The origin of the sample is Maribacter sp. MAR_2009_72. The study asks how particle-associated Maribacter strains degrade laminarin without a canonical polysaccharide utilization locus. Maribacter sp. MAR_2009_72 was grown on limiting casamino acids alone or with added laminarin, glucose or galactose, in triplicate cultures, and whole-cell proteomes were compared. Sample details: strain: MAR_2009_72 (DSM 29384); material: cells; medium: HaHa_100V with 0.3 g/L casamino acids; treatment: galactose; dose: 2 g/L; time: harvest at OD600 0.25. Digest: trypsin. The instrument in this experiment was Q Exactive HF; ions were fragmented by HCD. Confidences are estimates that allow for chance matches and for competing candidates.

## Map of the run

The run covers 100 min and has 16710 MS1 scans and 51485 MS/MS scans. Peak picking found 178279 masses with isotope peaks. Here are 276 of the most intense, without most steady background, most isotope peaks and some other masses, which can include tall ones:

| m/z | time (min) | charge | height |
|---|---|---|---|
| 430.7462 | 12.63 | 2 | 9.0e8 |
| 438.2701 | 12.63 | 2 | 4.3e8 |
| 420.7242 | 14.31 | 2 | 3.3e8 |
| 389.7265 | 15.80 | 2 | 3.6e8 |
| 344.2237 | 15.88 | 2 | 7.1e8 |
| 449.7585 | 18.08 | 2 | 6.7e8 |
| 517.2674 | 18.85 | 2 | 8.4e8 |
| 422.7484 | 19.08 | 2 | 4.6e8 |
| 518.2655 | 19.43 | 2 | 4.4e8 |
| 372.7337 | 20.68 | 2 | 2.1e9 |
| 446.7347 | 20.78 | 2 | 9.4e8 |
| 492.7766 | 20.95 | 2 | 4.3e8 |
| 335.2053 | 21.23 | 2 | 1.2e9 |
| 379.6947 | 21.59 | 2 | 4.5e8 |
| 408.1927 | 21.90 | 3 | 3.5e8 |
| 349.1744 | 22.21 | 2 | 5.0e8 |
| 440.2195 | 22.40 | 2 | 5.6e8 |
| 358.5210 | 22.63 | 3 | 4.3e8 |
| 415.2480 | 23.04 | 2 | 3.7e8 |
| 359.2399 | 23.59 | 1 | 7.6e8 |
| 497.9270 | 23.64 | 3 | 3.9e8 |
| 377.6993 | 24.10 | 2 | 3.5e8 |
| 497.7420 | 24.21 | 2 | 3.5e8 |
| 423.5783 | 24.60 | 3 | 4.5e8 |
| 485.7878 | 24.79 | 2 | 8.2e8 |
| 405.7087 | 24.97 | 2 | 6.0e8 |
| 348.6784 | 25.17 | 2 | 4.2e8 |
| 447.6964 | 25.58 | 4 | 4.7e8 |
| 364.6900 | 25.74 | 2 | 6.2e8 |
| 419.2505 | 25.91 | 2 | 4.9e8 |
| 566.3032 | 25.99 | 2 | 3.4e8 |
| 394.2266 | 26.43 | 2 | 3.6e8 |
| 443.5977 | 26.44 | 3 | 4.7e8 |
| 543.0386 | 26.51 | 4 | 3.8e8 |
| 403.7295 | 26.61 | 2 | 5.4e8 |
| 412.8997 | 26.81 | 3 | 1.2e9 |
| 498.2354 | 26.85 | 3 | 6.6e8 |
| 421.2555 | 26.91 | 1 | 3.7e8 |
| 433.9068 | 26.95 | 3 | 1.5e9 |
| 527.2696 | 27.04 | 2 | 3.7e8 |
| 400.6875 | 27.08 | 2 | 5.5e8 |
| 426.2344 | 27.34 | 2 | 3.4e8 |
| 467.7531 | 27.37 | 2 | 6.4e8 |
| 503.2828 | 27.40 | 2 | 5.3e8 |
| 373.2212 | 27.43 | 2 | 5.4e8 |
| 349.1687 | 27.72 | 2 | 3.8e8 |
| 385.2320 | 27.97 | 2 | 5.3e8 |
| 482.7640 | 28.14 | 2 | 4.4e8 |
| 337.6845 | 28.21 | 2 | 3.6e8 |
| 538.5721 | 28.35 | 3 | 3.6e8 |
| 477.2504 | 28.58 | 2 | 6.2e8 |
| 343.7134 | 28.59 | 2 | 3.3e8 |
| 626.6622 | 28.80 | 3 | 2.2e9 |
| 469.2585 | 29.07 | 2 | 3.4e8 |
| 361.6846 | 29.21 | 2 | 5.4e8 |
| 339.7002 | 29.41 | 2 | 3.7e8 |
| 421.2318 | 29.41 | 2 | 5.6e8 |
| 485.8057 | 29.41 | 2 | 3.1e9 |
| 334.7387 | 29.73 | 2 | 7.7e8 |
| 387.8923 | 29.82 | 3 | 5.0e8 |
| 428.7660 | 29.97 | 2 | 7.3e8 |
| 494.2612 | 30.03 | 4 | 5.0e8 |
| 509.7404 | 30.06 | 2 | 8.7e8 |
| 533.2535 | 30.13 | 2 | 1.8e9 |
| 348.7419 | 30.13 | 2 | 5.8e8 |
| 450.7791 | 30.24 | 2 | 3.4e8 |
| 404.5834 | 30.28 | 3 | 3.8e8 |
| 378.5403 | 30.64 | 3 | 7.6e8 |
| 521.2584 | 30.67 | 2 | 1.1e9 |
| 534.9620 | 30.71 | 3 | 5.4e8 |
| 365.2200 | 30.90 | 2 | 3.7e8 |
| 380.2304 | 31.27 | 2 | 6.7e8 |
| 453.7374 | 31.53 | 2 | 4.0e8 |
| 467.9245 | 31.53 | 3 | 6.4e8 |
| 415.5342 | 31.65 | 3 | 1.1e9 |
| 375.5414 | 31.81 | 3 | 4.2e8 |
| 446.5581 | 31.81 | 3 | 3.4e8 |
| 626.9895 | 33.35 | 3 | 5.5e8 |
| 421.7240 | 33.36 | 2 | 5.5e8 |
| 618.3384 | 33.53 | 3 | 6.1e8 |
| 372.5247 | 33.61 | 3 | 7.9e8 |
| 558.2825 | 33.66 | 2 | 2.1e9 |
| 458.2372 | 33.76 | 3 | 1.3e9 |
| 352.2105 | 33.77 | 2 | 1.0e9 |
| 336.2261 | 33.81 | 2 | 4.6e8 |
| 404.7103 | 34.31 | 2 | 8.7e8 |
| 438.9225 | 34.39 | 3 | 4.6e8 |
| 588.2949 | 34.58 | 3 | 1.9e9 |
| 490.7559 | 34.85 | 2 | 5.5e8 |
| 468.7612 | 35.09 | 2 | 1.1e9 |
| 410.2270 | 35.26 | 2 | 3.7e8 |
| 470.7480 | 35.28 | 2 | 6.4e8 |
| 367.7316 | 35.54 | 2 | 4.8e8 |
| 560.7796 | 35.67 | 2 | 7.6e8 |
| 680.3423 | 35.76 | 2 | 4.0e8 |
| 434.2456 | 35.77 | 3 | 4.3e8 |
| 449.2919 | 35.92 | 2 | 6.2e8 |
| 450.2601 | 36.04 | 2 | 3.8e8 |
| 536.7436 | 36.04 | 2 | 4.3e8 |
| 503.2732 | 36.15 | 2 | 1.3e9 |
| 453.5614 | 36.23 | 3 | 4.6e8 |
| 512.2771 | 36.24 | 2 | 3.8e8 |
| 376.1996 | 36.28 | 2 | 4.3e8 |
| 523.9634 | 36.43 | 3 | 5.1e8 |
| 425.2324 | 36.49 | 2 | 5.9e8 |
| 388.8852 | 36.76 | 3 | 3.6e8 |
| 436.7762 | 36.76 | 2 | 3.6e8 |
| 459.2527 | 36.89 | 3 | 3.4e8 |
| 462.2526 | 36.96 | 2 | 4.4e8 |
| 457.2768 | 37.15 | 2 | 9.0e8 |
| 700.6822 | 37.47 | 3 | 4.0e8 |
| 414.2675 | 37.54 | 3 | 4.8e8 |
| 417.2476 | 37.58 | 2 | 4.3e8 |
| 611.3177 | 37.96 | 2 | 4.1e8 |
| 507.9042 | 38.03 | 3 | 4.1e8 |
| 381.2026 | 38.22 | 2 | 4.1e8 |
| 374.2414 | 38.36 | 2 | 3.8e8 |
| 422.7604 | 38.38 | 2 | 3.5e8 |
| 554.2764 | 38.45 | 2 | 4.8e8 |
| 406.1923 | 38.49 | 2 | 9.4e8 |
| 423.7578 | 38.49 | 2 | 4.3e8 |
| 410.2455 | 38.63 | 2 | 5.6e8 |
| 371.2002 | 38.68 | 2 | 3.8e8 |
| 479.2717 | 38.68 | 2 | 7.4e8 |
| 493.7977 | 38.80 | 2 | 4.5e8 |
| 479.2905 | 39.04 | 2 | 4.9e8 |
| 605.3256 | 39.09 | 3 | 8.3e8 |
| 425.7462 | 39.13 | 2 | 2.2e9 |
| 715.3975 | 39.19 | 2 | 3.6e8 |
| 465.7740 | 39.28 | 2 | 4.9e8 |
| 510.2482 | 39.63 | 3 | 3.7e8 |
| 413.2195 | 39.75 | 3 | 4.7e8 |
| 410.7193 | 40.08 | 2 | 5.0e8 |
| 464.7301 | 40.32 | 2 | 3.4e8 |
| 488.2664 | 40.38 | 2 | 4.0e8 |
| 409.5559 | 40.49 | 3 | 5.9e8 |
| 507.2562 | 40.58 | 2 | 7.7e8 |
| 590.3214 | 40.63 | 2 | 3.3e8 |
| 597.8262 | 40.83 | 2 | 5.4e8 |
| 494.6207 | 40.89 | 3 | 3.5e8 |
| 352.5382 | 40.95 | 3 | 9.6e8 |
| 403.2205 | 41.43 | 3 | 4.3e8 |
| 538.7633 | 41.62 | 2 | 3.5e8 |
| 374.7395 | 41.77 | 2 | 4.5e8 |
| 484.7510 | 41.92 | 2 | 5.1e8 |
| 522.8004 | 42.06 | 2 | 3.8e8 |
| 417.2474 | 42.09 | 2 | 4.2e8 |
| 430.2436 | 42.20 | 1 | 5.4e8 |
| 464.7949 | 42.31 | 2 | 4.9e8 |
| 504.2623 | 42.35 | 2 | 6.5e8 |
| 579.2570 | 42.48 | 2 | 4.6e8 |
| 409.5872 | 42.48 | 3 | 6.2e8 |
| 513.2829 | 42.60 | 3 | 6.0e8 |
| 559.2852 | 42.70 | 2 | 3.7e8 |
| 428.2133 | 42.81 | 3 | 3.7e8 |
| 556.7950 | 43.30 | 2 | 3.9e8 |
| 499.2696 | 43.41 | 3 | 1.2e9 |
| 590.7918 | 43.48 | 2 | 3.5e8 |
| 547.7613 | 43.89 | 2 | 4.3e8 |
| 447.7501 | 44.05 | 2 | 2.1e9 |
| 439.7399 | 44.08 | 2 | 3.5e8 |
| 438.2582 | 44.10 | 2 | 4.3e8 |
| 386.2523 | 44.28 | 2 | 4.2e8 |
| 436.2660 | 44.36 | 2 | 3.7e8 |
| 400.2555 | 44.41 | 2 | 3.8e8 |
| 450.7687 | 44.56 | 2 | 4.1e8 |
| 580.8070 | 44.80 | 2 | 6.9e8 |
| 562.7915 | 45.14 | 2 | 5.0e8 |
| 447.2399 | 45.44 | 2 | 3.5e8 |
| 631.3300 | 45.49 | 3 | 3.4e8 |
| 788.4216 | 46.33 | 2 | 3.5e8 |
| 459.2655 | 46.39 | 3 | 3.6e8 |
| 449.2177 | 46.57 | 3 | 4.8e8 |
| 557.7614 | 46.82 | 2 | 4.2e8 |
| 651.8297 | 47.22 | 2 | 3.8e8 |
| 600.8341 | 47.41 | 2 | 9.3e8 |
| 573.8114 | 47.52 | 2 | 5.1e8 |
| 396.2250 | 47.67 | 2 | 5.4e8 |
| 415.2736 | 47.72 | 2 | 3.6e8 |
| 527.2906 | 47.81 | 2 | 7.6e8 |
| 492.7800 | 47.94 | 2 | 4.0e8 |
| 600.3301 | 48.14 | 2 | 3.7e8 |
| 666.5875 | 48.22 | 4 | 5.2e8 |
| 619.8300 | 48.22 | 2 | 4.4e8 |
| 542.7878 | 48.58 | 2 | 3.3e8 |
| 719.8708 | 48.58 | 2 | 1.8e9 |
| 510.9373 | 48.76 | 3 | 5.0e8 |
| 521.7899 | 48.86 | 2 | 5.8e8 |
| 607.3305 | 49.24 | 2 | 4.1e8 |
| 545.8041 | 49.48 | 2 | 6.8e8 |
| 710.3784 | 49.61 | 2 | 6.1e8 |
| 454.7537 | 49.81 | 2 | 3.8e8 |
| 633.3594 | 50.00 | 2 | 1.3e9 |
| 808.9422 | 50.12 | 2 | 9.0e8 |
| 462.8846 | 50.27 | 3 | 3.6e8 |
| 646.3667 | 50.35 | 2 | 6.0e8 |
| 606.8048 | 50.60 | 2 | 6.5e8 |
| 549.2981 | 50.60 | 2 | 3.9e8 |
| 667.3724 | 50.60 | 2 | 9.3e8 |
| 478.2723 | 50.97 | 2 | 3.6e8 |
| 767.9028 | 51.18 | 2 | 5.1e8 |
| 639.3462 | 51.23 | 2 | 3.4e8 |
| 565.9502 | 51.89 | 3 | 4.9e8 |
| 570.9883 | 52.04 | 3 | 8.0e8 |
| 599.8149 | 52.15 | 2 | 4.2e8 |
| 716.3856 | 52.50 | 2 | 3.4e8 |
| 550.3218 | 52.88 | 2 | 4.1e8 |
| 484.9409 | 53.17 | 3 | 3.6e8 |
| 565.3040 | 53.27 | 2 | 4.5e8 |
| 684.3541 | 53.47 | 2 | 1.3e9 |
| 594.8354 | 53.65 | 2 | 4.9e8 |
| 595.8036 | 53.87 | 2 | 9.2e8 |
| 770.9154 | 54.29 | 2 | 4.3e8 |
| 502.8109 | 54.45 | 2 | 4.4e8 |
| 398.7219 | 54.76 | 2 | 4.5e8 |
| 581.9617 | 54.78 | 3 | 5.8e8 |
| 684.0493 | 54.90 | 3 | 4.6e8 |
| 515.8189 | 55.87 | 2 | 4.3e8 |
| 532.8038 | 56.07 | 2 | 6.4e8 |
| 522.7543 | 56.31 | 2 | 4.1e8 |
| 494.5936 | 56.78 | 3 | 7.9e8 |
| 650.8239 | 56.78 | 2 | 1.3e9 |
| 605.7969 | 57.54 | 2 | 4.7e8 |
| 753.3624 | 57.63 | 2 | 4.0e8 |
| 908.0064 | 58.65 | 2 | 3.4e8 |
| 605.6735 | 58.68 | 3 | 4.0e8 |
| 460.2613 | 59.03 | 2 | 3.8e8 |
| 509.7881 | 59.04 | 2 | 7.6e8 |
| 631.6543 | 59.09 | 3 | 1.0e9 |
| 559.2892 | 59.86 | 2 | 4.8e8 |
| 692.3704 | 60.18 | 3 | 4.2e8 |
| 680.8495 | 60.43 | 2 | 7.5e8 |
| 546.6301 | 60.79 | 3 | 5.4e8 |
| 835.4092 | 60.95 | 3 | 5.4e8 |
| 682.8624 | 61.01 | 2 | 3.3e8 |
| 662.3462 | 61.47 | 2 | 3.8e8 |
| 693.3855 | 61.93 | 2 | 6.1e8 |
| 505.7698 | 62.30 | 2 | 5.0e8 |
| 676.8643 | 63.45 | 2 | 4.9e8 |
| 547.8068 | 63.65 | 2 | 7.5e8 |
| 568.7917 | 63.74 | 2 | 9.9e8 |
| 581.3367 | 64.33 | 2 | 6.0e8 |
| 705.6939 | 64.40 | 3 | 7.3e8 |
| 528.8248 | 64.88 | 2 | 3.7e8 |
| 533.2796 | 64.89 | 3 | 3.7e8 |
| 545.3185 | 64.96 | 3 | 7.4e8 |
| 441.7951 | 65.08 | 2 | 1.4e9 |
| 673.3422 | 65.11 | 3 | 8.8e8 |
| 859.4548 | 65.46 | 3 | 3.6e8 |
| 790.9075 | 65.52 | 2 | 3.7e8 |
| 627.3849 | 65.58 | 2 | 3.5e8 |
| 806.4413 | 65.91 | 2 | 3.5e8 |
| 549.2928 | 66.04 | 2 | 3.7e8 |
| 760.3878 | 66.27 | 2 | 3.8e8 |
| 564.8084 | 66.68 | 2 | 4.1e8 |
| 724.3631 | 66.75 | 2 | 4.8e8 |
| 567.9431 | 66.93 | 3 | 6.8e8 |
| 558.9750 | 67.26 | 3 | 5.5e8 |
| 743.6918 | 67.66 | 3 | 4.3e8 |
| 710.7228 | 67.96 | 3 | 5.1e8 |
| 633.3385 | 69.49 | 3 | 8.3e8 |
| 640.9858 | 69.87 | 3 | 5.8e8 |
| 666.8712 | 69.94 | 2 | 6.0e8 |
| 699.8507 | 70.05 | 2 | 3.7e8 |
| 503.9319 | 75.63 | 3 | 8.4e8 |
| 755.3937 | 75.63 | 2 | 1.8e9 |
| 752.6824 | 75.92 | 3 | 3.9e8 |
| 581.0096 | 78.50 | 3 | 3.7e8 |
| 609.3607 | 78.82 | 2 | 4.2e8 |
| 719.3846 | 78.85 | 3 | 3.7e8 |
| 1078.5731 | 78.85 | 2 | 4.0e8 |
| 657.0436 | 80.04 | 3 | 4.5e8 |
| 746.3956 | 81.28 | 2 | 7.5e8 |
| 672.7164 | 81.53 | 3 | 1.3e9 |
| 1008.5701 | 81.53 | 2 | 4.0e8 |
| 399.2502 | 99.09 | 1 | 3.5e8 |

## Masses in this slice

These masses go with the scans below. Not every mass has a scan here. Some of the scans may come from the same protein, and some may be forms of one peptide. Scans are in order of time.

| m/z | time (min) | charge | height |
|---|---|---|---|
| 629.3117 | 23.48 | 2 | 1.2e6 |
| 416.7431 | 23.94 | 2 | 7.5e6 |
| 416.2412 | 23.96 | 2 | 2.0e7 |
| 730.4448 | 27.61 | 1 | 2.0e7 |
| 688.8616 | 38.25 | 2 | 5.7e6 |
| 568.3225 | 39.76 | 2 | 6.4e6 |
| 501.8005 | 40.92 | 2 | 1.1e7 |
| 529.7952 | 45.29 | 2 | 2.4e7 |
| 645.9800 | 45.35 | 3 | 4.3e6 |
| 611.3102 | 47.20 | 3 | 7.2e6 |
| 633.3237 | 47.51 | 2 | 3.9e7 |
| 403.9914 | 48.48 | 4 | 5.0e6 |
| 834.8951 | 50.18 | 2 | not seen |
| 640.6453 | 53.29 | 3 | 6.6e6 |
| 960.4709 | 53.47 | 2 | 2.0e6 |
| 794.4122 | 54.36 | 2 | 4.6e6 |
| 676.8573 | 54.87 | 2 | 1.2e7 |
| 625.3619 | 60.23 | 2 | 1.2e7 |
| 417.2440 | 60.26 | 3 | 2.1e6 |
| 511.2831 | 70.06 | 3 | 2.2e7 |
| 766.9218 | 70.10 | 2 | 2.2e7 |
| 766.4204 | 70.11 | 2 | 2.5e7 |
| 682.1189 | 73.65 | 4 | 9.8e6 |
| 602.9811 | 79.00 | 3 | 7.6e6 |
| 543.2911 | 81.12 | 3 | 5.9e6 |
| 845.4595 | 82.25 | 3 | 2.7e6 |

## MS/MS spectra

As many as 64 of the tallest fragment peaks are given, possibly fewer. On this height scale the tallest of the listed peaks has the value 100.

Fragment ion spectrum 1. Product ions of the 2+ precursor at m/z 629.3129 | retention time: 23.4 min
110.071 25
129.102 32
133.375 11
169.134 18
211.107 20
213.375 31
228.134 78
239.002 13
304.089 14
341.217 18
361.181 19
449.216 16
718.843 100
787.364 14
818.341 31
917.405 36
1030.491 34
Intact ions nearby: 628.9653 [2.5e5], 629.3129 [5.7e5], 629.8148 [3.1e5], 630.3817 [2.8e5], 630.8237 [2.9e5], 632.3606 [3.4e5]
Fragment matches: 361.181 [y3]; 818.341 [y7]; 917.405 [y8]; 1030.491 [y9]; 228.134 [b2]; 341.217 [b3]; 211.107 [b2-NH3]
Possible peptides: {"VQIVNNDNGER": "90%"}
From: Aspartate 1-decarboxylase (panD, A0A223V4Y3, Maribacter cobaltidurans)

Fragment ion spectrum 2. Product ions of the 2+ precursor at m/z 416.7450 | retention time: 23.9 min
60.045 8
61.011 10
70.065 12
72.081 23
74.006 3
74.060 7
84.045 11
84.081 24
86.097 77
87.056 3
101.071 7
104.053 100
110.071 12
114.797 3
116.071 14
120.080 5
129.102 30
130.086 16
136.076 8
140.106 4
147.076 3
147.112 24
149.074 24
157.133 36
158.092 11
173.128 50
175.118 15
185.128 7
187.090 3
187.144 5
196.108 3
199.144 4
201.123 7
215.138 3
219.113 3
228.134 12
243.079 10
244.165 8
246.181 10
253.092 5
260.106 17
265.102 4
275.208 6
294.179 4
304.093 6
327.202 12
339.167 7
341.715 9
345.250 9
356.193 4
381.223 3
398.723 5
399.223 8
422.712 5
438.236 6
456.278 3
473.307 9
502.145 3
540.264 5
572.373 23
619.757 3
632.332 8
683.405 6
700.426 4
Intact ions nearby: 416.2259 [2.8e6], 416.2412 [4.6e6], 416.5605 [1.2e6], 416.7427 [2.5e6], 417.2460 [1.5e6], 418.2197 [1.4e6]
Fragment matches: 147.112 [y1]; 246.181 [y2]; 345.250 [y3]; 473.307 [y4]; 572.373 [y5]; 260.106 [b2]; 129.102 [y1-H2O]; 130.086 [y1-NH3]; 456.278 [y4-NH3]; 683.405 [y6-NH3]; 243.079 [b2-NH3]; 327.202 [internal VQV]; 356.193 [internal QVQ]; 72.081 [Imm-V]; 84.045 [Imm-Q-NH3]; 84.081 [Imm-K-NH3]; 101.071 [Imm-Q]; 104.053 [Imm-M]
Possible peptides: {"MQVQVVK via the M+1 peak": "99%"}
From: Aspartate 1-decarboxylase (panD, A0A223V4Y3, Maribacter cobaltidurans)

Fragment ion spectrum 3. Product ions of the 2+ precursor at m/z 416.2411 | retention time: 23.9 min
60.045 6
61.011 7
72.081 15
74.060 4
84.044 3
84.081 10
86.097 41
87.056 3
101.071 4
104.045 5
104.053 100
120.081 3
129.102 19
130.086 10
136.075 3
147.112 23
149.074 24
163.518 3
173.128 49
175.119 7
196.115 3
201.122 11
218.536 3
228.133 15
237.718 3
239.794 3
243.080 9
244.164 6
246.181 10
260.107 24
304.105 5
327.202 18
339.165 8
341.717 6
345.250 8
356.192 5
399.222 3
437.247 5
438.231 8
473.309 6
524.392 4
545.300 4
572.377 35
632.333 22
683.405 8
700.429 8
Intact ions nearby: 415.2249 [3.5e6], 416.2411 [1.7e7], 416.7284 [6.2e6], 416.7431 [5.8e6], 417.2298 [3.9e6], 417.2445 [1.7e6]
Fragment matches: 147.112 [y1]; 246.181 [y2]; 345.250 [y3]; 473.309 [y4]; 572.377 [y5]; 700.429 [y6]; 260.107 [b2]; 129.102 [y1-H2O]; 130.086 [y1-NH3]; 683.405 [y6-NH3]; 243.080 [b2-NH3]; 228.133 [internal QV]; 327.202 [internal VQV]; 356.192 [internal QVQ]; 72.081 [Imm-V]; 84.044 [Imm-Q-NH3]; 84.081 [Imm-K-NH3]; 101.071 [Imm-Q]; 104.053 [Imm-M]
Possible peptides: {"MQVQVVK": "99%"}
From: Aspartate 1-decarboxylase (panD, A0A223V4Y3, Maribacter cobaltidurans)

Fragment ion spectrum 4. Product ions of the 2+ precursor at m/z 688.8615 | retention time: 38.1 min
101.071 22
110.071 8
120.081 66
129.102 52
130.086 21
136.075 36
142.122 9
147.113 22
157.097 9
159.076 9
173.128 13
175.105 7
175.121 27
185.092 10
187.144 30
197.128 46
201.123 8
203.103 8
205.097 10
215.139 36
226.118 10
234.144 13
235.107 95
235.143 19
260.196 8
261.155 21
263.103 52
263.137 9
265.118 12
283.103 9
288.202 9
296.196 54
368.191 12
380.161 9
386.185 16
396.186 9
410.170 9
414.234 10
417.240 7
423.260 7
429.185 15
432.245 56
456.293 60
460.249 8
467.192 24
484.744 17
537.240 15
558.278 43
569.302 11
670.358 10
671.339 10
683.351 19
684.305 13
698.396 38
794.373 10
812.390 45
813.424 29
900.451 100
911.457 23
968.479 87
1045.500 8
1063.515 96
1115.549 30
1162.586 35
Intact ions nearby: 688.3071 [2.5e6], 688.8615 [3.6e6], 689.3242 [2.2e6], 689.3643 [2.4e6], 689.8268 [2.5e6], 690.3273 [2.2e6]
Fragment matches: 175.121 [y1]; 288.202 [y2]; 456.293 [y4]; 698.396 [y6]; 813.424 [y7]; 900.451 [y8]; 1063.515 [y9]; 1162.586 [y10]; 215.139 [b2]; 1045.500 [y9-H2O]; 197.128 [b2-H2O]; 296.196 [b3-H2O]; 187.144 [a2]; 101.071 [Imm-Q]; 136.075 [Imm-Y]
Possible peptides: {"LTVYSDNQPALR": "99%"}

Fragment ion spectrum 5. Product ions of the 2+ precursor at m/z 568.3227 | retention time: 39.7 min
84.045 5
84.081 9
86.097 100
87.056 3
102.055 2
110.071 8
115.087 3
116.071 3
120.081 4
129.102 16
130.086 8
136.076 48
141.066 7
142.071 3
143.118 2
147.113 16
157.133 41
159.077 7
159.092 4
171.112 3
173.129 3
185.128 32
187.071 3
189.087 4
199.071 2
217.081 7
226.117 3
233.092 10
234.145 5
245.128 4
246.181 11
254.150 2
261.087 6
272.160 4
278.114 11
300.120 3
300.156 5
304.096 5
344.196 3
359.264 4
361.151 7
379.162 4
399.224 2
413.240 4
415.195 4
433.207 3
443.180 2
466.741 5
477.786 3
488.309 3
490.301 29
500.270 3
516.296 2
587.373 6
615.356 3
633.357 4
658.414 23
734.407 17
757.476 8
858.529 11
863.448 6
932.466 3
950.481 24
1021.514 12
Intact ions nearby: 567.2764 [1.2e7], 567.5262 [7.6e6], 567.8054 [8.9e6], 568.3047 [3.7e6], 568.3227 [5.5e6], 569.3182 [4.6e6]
Fragment matches: 147.113 [y1]; 246.181 [y2]; 359.264 [y3]; 488.309 [y4]; 587.373 [y5]; 658.414 [y6]; 757.476 [y7]; 858.529 [y8]; 278.114 [b2]; 379.162 [b3]; 129.102 [y1-H2O]; 130.086 [y1-NH3]; 477.786 [y9-H2O²⁺]; 261.087 [b2-NH3]; 361.151 [b3-H2O]; 143.118 [internal VA-CO]; 171.112 [internal VA]; 254.150 [internal TVA-H2O]; 272.160 [internal TVA]; 300.156 [internal AVE]; 399.224 [internal VAVE]; 413.240 [internal AVEI]; 84.045 [Imm-E-H2O]; 84.081 [Imm-K-NH3]; 86.097 [Imm-L/I]; 87.056 [Imm-N]; 102.055 [Imm-E]; 136.076 [Imm-Y]
Possible peptides: {"YNTVAVEIVK": "99%"}
From: Uridine kinase (SAMN05192540_2493, A0A1H4Q6X0, Maribacter dokdonensis)

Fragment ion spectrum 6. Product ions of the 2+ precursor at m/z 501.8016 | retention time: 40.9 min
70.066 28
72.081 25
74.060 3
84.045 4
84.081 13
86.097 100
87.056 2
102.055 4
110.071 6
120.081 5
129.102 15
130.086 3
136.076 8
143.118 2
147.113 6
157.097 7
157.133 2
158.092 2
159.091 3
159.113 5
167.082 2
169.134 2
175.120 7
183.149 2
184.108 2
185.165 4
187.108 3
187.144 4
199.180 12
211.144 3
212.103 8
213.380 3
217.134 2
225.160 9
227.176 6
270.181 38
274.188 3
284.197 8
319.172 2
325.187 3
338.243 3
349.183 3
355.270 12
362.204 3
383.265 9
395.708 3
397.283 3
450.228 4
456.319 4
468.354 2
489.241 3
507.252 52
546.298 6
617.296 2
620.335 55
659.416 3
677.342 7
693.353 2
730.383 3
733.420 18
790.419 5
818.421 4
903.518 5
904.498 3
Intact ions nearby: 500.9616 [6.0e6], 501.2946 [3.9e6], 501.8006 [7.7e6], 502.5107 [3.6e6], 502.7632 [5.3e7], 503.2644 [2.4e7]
Fragment matches: 175.120 [y1]; 349.183 [y3]; 450.228 [y4]; 507.252 [y5]; 620.335 [y6]; 733.420 [y7]; 903.518 [y9]; 157.097 [b2]; 270.181 [b3]; 383.265 [b4]; 158.092 [y1-NH3]; 489.241 [y5-H2O]; 129.102 [a2]; 355.270 [a4]; 199.180 [internal LI-CO]; 227.176 [internal LI]; 284.197 [internal GLI]; 397.283 [internal GLIL]; 72.081 [Imm-V]; 74.060 [Imm-T]; 86.097 [Imm-L/I]
Possible peptides: {"VGLILGTSSR": "99%"}

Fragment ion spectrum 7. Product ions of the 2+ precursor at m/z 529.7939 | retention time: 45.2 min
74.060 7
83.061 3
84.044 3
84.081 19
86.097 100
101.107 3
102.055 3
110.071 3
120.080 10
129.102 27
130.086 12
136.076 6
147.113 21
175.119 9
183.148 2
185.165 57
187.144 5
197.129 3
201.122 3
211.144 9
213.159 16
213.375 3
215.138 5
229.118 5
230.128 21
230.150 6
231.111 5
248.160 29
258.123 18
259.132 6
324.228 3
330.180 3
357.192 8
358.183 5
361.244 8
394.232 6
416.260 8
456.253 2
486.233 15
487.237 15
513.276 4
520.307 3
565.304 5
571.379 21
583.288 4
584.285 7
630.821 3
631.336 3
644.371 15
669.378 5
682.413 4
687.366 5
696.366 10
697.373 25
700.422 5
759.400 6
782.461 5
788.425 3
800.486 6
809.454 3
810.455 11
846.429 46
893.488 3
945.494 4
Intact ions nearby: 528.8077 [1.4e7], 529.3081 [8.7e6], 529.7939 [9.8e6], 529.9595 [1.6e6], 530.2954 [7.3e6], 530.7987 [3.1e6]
Fragment matches: 175.119 [y1]; 416.260 [y3]; 644.371 [y5]; 759.400 [y6]; 846.429 [y7]; 945.494 [y8]; 213.159 [b2]; 513.276 [y4-H2O]; 185.165 [a2]; 84.044 [Imm-Q-NH3]; 86.097 [Imm-L/I]
Possible peptides: {"LVSDLDQLR": "99%"}

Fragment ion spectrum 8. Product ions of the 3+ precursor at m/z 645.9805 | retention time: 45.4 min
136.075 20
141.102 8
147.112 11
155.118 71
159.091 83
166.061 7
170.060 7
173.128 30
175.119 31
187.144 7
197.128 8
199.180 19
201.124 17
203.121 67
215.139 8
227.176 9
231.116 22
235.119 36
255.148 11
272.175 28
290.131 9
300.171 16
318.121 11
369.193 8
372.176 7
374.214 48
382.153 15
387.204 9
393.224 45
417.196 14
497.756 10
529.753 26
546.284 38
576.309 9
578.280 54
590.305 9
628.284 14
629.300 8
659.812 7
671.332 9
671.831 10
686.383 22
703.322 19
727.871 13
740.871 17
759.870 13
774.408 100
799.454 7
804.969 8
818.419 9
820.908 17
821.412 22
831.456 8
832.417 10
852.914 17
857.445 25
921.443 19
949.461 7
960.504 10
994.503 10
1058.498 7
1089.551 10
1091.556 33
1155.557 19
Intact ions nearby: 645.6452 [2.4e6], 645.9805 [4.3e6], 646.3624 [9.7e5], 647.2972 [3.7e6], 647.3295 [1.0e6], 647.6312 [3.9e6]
Fragment matches: 175.119 [y1]; 576.309 [y6]; 774.408 [y8]; 921.443 [y9]; 1058.498 [y10]; 529.753 [y10²⁺]; 1155.557 [y11]; 578.280 [y11²⁺]; 659.812 [y12²⁺]; 703.322 [y13²⁺]; 759.870 [y14²⁺]; 852.914 [y15²⁺]; 231.116 [b2]; 417.196 [b3]; 857.445 [y9-CH4SO]; 994.503 [y10-CH4SO]; 497.756 [y10-CH4SO²⁺]; 1091.556 [y11-CH4SO]; 546.284 [y11-CH4SO²⁺]; 671.332 [y13-CH4SO²⁺]; 727.871 [y14-CH4SO²⁺]; 820.908 [y15-CH4SO²⁺]; 203.121 [a2]; 173.128 [internal LS-CO]; 201.124 [internal LS]; 235.119 [internal PH]; 272.175 [internal WL-CO]; 300.171 [internal WL]; 369.193 [internal WLS-H2O]; 382.153 [internal PHM[Oxidation]]; 387.204 [internal WLS]; 136.075 [Imm-Y]; 159.091 [Imm-W]; 671.831 [y13-CH4SO²⁺+i]; 821.412 [y15-CH4SO²⁺+i]
Possible peptides: {"VMWLSYPHM[Oxidation]PTGATATR via the M+1 peak": "99%"}

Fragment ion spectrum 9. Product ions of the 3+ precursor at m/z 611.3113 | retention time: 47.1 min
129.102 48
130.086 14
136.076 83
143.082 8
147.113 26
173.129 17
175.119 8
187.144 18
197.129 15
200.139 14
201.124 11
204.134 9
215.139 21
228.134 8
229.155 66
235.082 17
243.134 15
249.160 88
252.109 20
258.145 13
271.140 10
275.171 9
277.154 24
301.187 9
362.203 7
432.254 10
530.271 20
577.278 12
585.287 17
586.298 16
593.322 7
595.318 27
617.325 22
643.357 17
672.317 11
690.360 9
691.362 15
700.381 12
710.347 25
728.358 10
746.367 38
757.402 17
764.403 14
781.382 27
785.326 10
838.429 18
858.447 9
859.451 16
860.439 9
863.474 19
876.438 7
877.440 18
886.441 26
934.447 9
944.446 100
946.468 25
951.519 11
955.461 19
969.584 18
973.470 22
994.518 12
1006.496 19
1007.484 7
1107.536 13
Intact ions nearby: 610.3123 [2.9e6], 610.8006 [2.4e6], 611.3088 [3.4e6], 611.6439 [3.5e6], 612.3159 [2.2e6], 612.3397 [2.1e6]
Fragment matches: 147.113 [y1]; 275.171 [y2]; 617.325 [y5]; 746.367 [y6]; 859.451 [y7]; 530.271 [b4]; 643.357 [b5]; 700.381 [b6]; 757.402 [b7]; 886.441 [b8]; 973.470 [b9]; 129.102 [y1-H2O]; 130.086 [y1-NH3]; 258.145 [y2-NH3]; 728.358 [y6-H2O]; 955.461 [b9-H2O]; 858.447 [a8]; 228.134 [internal IGG]
Possible peptides: {"RPEFIGGESLENDLQK": "99%"}

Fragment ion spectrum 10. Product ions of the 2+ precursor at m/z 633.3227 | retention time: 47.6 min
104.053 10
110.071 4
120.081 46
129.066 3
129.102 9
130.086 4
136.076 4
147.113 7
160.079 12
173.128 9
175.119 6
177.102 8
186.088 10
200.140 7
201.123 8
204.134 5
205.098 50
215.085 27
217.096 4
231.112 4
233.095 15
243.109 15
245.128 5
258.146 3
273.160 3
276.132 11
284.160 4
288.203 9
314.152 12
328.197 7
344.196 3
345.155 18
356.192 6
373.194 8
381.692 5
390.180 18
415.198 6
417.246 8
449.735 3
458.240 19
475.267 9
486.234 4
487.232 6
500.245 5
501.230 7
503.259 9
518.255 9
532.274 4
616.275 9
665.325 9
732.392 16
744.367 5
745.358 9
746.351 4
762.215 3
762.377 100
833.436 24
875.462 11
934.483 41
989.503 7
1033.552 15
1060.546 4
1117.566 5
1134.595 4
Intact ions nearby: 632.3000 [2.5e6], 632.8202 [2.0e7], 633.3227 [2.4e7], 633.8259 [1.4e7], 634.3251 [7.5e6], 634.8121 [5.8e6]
Fragment matches: 175.119 [y1]; 288.203 [y2]; 417.246 [y3]; 532.274 [y4]; 732.392 [y6]; 833.436 [y7]; 934.483 [y8]; 1033.552 [y9]; 1134.595 [y10]; 233.095 [b2]; 1117.566 [y10-NH3]; 215.085 [b2-H2O]; 314.152 [b3-H2O]; 415.198 [b4-H2O]; 205.098 [a2]; 104.053 [Imm-M]
Possible peptides: {"MTVTTVTDELR": "99%"}
Apparently also in the isolation window: FGANLPFQNEK, 2+, precursor 632.82. Ions: 147.113 [y1]; 276.132 [b3]; 390.180 [b4]; 503.259 [b5]; 518.255 [y4]; 665.325 [y5]; 762.377 [y6]; 875.462 [y7]; 989.503 [y8]; 1060.546 [y9]

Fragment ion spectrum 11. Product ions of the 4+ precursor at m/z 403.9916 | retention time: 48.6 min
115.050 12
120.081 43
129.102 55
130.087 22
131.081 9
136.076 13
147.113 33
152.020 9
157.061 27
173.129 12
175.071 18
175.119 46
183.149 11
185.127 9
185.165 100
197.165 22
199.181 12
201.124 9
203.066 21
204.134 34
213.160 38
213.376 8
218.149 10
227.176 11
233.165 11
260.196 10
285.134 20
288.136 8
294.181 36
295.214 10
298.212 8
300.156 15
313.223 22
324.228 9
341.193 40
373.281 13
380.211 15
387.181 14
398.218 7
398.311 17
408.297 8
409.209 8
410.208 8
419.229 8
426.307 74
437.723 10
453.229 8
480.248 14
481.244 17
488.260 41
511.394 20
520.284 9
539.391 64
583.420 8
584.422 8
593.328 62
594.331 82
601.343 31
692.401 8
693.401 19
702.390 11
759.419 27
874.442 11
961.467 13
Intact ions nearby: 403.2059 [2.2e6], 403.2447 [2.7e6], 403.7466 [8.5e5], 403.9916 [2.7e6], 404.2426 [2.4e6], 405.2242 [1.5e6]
Fragment matches: 147.113 [y1]; 204.134 [y2]; 341.193 [y3]; 488.260 [y4]; 601.343 [y5]; 702.390 [y6]; 759.419 [y7]; 380.211 [y7²⁺]; 874.442 [y8]; 437.723 [y8²⁺]; 961.467 [y9]; 481.244 [y9²⁺]; 594.331 [y11²⁺]; 313.223 [b3]; 426.307 [b4]; 539.391 [b5]; 129.102 [y1-H2O]; 130.087 [y1-NH3]; 295.214 [b3-H2O]; 408.297 [b4-H2O]; 398.311 [a4]; 511.394 [a5]; 173.129 [internal LS-CO]; 175.071 [internal SD-CO]; 185.127 [internal AL]; 199.181 [internal LI-CO]; 201.124 [internal LS]; 203.066 [internal SD]; 227.176 [internal LI]; 285.134 [internal FH]; 298.212 [internal ALI]; 398.218 [internal IFH]; 419.229 [internal GTIF]; 120.081 [Imm-F]
Possible peptides: {"KALILLSDGTIFHGK": "99%"}
Apparently also in the isolation window: LVLADFK, 2+, precursor 403.25. Ions: 213.160 [b2]; 294.181 [y2]; 409.209 [y3]; 480.248 [y4]; 593.328 [y5]; 692.401 [y6]

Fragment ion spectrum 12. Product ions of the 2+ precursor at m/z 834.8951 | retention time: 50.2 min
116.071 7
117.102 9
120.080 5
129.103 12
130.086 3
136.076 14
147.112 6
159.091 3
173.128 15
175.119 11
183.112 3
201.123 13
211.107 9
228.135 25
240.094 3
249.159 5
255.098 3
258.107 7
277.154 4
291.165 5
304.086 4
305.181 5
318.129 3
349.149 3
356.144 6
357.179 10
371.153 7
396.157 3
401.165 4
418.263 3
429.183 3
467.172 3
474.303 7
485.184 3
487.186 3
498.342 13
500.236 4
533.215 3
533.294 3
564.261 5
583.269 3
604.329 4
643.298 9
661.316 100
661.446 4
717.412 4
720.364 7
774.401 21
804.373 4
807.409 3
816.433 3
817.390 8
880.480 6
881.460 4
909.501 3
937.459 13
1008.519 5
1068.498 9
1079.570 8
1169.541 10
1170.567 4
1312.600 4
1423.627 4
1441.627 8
Fragment matches: 147.112 [y1]; 291.165 [y3]; 564.261 [y6]; 661.316 [y7]; 774.401 [y8]; 937.459 [y9]; 1068.498 [y10]; 1169.541 [y11]; 1312.600 [y12]; 1441.627 [y13]; 228.135 [b2]; 357.179 [b3]; 500.236 [b4]; 129.103 [y1-H2O]; 130.086 [y1-NH3]; 643.298 [y7-H2O]; 1423.627 [y13-H2O]; 211.107 [b2-NH3]; 583.269 [b5-H2O]; 249.159 [internal YI-CO]; 258.107 [internal QE]; 277.154 [internal YI]; 371.153 [internal PGTD]; 396.157 [internal TMY]; 401.165 [internal QEE[Methyl]]; 136.076 [Imm-Y]
Possible peptides: {"VQEE[Methyl]TMYIPGTDGSK": "90%"}

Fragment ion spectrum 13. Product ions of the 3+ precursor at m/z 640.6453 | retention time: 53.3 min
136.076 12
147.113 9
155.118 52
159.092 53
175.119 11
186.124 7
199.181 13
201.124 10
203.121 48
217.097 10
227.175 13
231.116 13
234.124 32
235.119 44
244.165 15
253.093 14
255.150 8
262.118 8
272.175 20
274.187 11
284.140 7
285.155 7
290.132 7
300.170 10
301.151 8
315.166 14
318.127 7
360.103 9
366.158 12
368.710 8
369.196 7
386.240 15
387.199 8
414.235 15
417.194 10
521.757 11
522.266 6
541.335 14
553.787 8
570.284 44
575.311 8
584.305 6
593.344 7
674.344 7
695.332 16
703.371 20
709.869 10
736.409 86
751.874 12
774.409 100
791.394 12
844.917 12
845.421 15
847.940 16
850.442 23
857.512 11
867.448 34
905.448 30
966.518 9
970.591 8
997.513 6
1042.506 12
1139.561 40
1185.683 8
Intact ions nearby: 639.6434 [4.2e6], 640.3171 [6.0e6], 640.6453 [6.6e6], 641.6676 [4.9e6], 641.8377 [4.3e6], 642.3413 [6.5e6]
Fragment matches: 175.119 [y1]; 774.409 [y8]; 905.448 [y9]; 1042.506 [y10]; 521.757 [y10²⁺]; 1139.561 [y11]; 570.284 [y11²⁺]; 695.332 [y13²⁺]; 751.874 [y14²⁺]; 844.917 [y15²⁺]; 231.116 [b2]; 417.194 [b3]; 203.121 [a2]; 301.151 [internal GATA]; 366.158 [internal PHM]; 387.199 [internal WLS]; 136.076 [Imm-Y]; 159.092 [Imm-W]; 845.421 [y15²⁺+i]
Possible peptides: {"VMWLSYPHMPTGATATR via the M+1 peak": "99%"}

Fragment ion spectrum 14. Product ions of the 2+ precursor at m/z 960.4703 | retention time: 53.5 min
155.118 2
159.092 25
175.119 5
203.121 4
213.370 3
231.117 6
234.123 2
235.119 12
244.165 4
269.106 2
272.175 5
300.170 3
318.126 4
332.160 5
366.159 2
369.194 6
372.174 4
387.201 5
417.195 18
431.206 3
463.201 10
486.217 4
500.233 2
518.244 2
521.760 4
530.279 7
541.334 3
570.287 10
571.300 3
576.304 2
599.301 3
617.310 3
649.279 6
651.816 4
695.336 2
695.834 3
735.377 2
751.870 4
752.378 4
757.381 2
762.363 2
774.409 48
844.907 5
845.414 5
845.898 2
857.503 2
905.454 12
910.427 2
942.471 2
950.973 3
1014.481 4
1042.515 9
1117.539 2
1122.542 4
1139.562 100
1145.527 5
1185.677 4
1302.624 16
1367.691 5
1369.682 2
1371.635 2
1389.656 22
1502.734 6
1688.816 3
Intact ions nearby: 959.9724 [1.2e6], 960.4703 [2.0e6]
Fragment matches: 175.119 [y1]; 576.304 [y6]; 774.409 [y8]; 905.454 [y9]; 1042.515 [y10]; 521.760 [y10²⁺]; 1139.562 [y11]; 570.287 [y11²⁺]; 1302.624 [y12]; 651.816 [y12²⁺]; 1389.656 [y13]; 695.336 [y13²⁺]; 1502.734 [y14]; 751.870 [y14²⁺]; 1688.816 [y15]; 844.907 [y15²⁺]; 910.427 [y16²⁺]; 231.117 [b2]; 417.195 [b3]; 530.279 [b4]; 617.310 [b5]; 1014.481 [b8]; 1145.527 [b9]; 757.381 [y8-NH3]; 1122.542 [y11-NH3]; 1371.635 [y13-H2O]; 599.301 [b5-H2O]; 762.363 [b6-H2O]; 203.121 [a2]; 950.973 [prec-H2O²⁺]; 235.119 [internal PH]; 269.106 [internal HM]; 272.175 [internal WL-CO]; 300.170 [internal WL]; 318.126 [internal MW]; 366.159 [internal PHM]; 369.194 [internal WLS-H2O]; 387.201 [internal WLS]; 518.244 [internal MWLS]; 159.092 [Imm-W]; 695.834 [y13²⁺+i]; 752.378 [y14²⁺+i]; 845.414 [y15²⁺+i]
Possible peptides: {"VMWLSYPHMPTGATATR via the M+1 peak": "99%"}

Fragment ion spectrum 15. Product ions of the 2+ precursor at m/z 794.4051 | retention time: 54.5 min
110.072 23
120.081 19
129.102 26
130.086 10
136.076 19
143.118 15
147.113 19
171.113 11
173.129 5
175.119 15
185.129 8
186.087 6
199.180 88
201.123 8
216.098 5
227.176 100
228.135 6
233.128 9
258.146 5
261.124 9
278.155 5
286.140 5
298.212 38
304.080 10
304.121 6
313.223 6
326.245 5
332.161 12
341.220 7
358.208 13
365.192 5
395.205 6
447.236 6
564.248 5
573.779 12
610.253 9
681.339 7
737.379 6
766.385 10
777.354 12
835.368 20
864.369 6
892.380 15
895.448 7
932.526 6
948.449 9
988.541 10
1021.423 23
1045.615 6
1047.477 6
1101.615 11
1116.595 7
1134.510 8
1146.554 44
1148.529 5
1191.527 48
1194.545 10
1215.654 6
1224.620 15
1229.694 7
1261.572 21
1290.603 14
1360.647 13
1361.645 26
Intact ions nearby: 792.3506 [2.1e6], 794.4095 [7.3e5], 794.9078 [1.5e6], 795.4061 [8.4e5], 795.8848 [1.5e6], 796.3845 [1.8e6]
Fragment matches: 147.113 [y1]; 447.236 [y3]; 777.354 [y6]; 892.380 [y7]; 1021.423 [y8]; 1134.510 [y9]; 1191.527 [y10]; 1290.603 [y11]; 1361.645 [y12]; 227.176 [b2]; 298.212 [b3]; 129.102 [y1-H2O]; 130.086 [y1-NH3]; 199.180 [a2]; 143.118 [internal AV-CO]; 171.113 [internal AV]; 185.129 [internal IA]; 216.098 [internal TN]; 228.135 [internal AVG]; 341.220 [internal IAVG]
Possible peptides: {"IIAVGLEDNDTNWK": "99%"}

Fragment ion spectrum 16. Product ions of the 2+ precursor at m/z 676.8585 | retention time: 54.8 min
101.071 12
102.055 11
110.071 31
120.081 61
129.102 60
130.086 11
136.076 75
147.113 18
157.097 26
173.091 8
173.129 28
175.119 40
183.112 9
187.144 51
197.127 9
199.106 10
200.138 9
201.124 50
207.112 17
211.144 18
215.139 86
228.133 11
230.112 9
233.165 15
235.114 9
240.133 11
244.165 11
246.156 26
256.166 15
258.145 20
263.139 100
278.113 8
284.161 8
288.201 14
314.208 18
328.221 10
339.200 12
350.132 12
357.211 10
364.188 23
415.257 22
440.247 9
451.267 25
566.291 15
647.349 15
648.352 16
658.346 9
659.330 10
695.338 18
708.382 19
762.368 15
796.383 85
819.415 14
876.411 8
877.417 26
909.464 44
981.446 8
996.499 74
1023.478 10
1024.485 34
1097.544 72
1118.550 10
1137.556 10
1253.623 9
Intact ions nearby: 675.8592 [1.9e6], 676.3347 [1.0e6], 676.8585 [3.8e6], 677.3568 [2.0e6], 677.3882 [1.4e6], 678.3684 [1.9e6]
Fragment matches: 175.119 [y1]; 288.201 [y2]; 451.267 [y3]; 566.291 [y4]; 695.338 [y5]; 796.383 [y6]; 909.464 [y7]; 996.499 [y8]; 1097.544 [y9]; 1253.623 [y11]; 157.097 [b2]; 256.166 [b3]; 357.211 [b4]; 339.200 [b4-H2O]; 129.102 [a2]; 240.133 [internal GVT-H2O]; 258.145 [internal GVT]; 102.055 [Imm-E]; 136.076 [Imm-Y]
Possible peptides: {"VGVTSLTEDYLR": "99%"}

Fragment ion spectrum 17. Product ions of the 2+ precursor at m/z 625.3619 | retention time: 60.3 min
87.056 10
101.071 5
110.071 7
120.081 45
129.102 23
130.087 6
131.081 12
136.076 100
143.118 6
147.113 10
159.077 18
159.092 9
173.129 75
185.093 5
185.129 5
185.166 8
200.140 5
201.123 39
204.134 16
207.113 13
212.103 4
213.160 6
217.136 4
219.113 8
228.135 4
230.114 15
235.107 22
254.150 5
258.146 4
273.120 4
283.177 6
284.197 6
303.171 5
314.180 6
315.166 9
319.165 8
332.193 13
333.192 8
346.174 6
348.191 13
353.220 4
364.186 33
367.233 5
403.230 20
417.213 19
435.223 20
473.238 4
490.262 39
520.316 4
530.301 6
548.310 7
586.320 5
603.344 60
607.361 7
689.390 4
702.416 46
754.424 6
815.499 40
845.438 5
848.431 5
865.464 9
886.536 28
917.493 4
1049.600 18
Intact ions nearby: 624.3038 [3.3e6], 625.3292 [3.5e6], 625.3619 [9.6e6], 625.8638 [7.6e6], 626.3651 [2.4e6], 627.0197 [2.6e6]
Fragment matches: 147.113 [y1]; 204.134 [y2]; 332.193 [y3]; 403.230 [y4]; 490.262 [y5]; 603.344 [y6]; 702.416 [y7]; 815.499 [y8]; 886.536 [y9]; 1049.600 [y10]; 201.123 [b2]; 364.186 [b3]; 435.223 [b4]; 548.310 [b5]; 129.102 [y1-H2O]; 130.087 [y1-NH3]; 314.180 [y3-H2O]; 315.166 [y3-NH3]; 473.238 [y5-NH3]; 586.320 [y6-NH3]; 346.174 [b3-H2O]; 417.213 [b4-H2O]; 530.301 [b5-H2O]; 173.129 [a2]; 520.316 [a5]; 131.081 [internal SA-CO]; 159.077 [internal SA]; 185.129 [internal AL]; 185.166 [internal LV-CO]; 207.113 [internal YA-CO]; 213.160 [internal LV]; 235.107 [internal YA]; 284.197 [internal ALV]; 348.191 [internal LYA]; 101.071 [Imm-Q]; 136.076 [Imm-Y]
Possible peptides: {"SLYALVLSAQGK": "99%"}

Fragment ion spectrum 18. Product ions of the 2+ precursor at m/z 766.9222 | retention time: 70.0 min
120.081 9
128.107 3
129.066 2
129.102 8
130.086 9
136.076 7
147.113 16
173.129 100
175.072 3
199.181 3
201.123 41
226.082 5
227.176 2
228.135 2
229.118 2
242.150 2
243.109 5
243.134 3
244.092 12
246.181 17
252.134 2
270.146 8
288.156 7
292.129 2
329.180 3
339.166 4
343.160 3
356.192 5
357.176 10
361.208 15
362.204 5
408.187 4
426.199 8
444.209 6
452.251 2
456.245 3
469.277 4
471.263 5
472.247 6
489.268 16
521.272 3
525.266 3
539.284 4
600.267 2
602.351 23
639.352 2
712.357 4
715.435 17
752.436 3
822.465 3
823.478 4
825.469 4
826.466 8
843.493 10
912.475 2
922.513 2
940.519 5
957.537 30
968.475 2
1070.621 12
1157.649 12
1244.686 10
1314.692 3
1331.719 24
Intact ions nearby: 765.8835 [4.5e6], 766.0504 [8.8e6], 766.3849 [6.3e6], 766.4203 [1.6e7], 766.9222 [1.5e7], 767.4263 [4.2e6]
Fragment matches: 147.113 [y1]; 246.181 [y2]; 361.208 [y3]; 489.268 [y4]; 602.351 [y5]; 715.435 [y6]; 843.493 [y7]; 957.537 [y8]; 1070.621 [y9]; 1157.649 [y10]; 1244.686 [y11]; 1331.719 [y12]; 201.123 [b2]; 288.156 [b3]; 129.102 [y1-H2O]; 130.086 [y1-NH3]; 826.466 [y7-NH3]; 940.519 [y8-NH3]; 1314.692 [y12-NH3]; 270.146 [b3-H2O]; 357.176 [b4-H2O]; 444.209 [b5-H2O]; 912.475 [b9-H2O]; 173.129 [a2]; 175.072 [internal SS]; 199.181 [internal LL-CO]; 227.176 [internal LL]; 228.135 [internal LN]; 242.150 [internal QL]; 243.109 [internal NQ]; 244.092 [internal QD]; 343.160 [internal QDV]; 356.192 [internal LNQ]; 456.245 [internal LQDV]; 469.277 [internal LNQL]
Possible peptides: {"SISSSLNQLLQDVK via the M+1 peak": "99%"}

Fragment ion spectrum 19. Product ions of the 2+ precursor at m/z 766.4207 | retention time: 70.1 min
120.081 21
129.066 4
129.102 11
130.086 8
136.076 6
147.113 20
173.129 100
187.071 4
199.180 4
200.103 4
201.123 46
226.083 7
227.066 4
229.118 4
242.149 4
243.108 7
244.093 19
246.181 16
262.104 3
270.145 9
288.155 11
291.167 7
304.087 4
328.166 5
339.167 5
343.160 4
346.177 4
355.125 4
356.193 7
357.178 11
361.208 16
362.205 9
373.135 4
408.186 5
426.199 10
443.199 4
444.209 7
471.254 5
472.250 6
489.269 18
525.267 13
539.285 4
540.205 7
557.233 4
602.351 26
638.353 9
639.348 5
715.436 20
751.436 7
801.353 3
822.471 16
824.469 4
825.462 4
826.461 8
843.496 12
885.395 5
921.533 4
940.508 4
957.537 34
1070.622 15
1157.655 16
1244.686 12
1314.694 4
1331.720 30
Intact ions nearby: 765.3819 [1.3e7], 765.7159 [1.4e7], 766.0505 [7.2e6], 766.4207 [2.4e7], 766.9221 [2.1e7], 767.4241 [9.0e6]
Fragment matches: 147.113 [y1]; 246.181 [y2]; 361.208 [y3]; 489.269 [y4]; 602.351 [y5]; 715.436 [y6]; 843.496 [y7]; 957.537 [y8]; 1070.622 [y9]; 1157.655 [y10]; 1244.686 [y11]; 1331.720 [y12]; 201.123 [b2]; 288.155 [b3]; 129.102 [y1-H2O]; 130.086 [y1-NH3]; 471.254 [y4-H2O]; 826.461 [y7-NH3]; 940.508 [y8-NH3]; 1314.694 [y12-NH3]; 270.145 [b3-H2O]; 357.178 [b4-H2O]; 444.209 [b5-H2O]; 173.129 [a2]; 242.149 [internal QL]; 243.108 [internal NQ]; 244.093 [internal QD]; 262.104 [internal SSS]; 343.160 [internal QDV]; 356.193 [internal LNQ]
Possible peptides: {"SISSSLNQLLQDVK": "99%"}
Apparently also in the isolation window: QAQNDPFTVEDQVAIIYAGSK, 3+, precursor 765.38. Ions: 200.103 [b2]; 291.167 [y3]; 362.205 [y4]; 525.267 [y5]; 557.233 [b5]; 638.353 [y6]; 751.436 [y7]; 801.353 [b7]; 822.471 [y8]

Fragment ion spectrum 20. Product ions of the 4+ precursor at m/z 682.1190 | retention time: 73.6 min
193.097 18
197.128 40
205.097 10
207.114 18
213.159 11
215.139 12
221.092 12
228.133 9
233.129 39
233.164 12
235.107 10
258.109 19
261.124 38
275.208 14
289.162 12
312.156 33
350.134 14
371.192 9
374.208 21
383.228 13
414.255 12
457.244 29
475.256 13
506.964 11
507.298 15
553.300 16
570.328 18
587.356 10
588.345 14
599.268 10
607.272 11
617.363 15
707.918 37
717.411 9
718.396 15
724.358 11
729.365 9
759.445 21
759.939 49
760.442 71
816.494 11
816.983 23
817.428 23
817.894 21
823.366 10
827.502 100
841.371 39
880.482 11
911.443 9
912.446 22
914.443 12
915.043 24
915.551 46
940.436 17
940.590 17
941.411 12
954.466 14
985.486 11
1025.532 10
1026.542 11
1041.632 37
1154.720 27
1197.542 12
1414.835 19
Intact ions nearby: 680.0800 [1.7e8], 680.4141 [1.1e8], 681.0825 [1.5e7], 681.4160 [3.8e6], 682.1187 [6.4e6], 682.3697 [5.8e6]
Fragment matches: 275.208 [y2]; 617.363 [y5]; 827.502 [y7]; 414.255 [y7²⁺]; 940.590 [y8]; 1041.632 [y9]; 1154.720 [y10]; 1414.835 [y12]; 707.918 [y12²⁺]; 235.107 [b2]; 350.134 [b3]; 607.272 [b5]; 841.371 [b7]; 940.436 [b8]; 1197.542 [b10]; 599.268 [b10²⁺]; 823.366 [b7-H2O]; 207.114 [a2]; 912.446 [a8]; 371.192 [internal QEL]; 374.208 [internal LPY]; 475.256 [internal PYLT]; 553.300 [internal PINLD]
Possible peptides: {"YADKESFVQELPYLTLPINLDKK via the M+1 peak": "99%"}

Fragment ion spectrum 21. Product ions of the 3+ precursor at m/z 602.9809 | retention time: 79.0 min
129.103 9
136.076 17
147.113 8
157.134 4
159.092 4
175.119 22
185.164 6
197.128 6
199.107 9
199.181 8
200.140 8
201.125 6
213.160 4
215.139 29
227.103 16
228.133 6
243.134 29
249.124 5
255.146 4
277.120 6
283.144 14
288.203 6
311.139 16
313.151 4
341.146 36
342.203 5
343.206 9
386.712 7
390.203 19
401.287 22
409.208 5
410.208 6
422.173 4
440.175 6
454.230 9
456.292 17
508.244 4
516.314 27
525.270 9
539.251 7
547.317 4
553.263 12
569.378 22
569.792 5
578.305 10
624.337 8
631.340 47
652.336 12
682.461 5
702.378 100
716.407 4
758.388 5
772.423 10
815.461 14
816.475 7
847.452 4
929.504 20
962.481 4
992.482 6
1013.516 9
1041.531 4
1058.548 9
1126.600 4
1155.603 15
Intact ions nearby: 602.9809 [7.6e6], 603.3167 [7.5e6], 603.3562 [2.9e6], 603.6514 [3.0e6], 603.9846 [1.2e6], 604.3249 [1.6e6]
Fragment matches: 175.119 [y1]; 288.203 [y2]; 401.287 [y3]; 516.314 [y4]; 631.340 [y5]; 702.378 [y6]; 815.461 [y7]; 929.504 [y8]; 1058.548 [y9]; 1155.603 [y10]; 578.305 [y10²⁺]; 243.134 [b2]; 390.203 [b3]; 553.263 [b4]; 652.336 [b5]; 992.482 [b8]; 1041.531 [y9-NH3]; 569.792 [y10-NH3²⁺]; 215.139 [a2]; 525.270 [a4]; 624.337 [a5]; 197.128 [internal VP]; 199.107 [internal PE-CO]; 200.140 [internal NI-CO]; 227.103 [internal PE]; 228.133 [internal NI]; 249.124 [internal EF-CO]; 277.120 [internal EF]; 283.144 [internal FY-CO]; 311.139 [internal FY]; 341.146 [internal PEN]; 342.203 [internal DLI]; 410.208 [internal FYV]; 454.230 [internal PENI]; 539.251 [internal EFYV]; 136.076 [Imm-Y]
Possible peptides: {"LEFYVPENIADDLIR": "99%"}
Apparently also in the isolation window: EIDKELGIDLIILAPR, 3+, precursor 603.36. Ions: 343.206 [y3]; 456.292 [y4]; 569.378 [y5]; 682.461 [y6]; 1013.516 [b9]; 1126.600 [b10]

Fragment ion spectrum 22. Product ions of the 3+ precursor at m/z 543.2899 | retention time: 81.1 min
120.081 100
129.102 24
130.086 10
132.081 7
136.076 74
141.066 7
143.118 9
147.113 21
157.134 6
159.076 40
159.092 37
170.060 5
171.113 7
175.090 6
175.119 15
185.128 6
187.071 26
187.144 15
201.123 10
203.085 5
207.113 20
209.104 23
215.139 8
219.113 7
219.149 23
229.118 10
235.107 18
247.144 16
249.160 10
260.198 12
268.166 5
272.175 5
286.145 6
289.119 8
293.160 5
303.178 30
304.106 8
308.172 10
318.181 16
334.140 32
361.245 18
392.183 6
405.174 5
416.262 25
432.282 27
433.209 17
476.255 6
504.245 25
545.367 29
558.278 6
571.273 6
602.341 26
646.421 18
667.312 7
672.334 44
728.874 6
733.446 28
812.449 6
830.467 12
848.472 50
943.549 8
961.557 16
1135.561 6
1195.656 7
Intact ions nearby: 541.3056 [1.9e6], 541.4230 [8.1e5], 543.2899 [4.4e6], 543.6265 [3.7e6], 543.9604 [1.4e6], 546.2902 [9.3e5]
Fragment matches: none made
Possible peptides: unknown

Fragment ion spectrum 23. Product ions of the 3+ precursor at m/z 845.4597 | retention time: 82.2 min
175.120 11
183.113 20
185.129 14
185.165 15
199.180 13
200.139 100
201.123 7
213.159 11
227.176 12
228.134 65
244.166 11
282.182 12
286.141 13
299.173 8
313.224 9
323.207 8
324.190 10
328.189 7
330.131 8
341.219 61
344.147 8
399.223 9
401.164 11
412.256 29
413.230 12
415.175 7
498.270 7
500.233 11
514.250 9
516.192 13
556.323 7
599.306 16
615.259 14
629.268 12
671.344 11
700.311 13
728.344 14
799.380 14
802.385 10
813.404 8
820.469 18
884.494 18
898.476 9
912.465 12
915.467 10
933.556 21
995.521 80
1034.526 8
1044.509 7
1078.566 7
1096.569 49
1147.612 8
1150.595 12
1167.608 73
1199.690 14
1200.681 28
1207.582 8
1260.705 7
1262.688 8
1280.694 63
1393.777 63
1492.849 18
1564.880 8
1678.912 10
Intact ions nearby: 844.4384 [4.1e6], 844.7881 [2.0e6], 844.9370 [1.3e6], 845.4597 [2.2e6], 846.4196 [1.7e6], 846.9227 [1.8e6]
Fragment matches: 175.120 [y1]; 413.230 [y3]; 599.306 [y4]; 898.476 [y6]; 995.521 [y7]; 498.270 [y7²⁺]; 1096.569 [y8]; 1167.608 [y9]; 1280.694 [y10]; 1393.777 [y11]; 1492.849 [y12]; 1678.912 [y14]; 228.134 [b2]; 341.219 [b3]; 412.256 [b4]; 1078.566 [y8-H2O]; 1262.688 [y10-H2O]; 323.207 [b3-H2O]; 324.190 [b3-NH3]; 200.139 [a2]; 313.224 [a3]; 185.129 [internal LA]; 185.165 [internal VI-CO]; 199.180 [internal LL-CO]; 213.159 [internal VI]; 227.176 [internal LL]; 286.141 [internal VDA]; 330.131 [internal DDV]; 344.147 [internal LDD]; 399.223 [internal DAVI]
Possible peptides: {"NLLALDDVDAVIIATPWLWHTR via the M+2 peak": "99%"}

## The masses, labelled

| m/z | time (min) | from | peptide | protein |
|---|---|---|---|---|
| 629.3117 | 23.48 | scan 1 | VQIVNNDNGER | panD |
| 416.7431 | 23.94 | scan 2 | MQVQVVK via the M+1 peak | panD |
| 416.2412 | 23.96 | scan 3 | MQVQVVK | panD |
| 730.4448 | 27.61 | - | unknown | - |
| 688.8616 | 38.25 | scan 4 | LTVYSDNQPALR | - |
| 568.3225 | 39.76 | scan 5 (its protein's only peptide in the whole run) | YNTVAVEIVK | Uridine kinase (A0A1H4Q6X0) (rests on one peptide) |
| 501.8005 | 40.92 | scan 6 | VGLILGTSSR | - |
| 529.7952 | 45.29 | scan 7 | LVSDLDQLR | - |
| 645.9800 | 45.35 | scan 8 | VMWLSYPHM[Oxidation]PTGATATR via the M+1 peak | - |
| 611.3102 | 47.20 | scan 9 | RPEFIGGESLENDLQK | - |
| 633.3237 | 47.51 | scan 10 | MTVTTVTDELR | - |
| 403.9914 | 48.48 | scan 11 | KALILLSDGTIFHGK | - |
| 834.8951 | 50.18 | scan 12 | VQEE[Methyl]TMYIPGTDGSK | - |
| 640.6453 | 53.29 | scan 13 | VMWLSYPHMPTGATATR via the M+1 peak | - |
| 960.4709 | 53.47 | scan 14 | VMWLSYPHMPTGATATR via the M+1 peak | - |
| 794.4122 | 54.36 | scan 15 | IIAVGLEDNDTNWK | - |
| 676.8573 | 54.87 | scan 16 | VGVTSLTEDYLR | - |
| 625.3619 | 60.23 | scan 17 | SLYALVLSAQGK | - |
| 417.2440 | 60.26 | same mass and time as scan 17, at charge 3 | SLYALVLSAQGK | - |
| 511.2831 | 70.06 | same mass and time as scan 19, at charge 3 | SISSSLNQLLQDVK | - |
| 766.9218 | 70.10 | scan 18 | SISSSLNQLLQDVK via the M+1 peak | - |
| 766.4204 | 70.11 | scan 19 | SISSSLNQLLQDVK | - |
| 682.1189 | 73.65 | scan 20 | YADKESFVQELPYLTLPINLDKK via the M+1 peak | - |
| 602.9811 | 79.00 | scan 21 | LEFYVPENIADDLIR | - |
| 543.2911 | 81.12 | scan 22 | unknown | - |
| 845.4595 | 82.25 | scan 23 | NLLALDDVDAVIIATPWLWHTR via the M+2 peak | - |

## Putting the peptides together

- Scans 1, 2 and 3: 2 peptides of Aspartate 1-decarboxylase (panD, A0A223V4Y3, Maribacter cobaltidurans). These scans cover residues 1-7 and 44-54 of its 116 residues.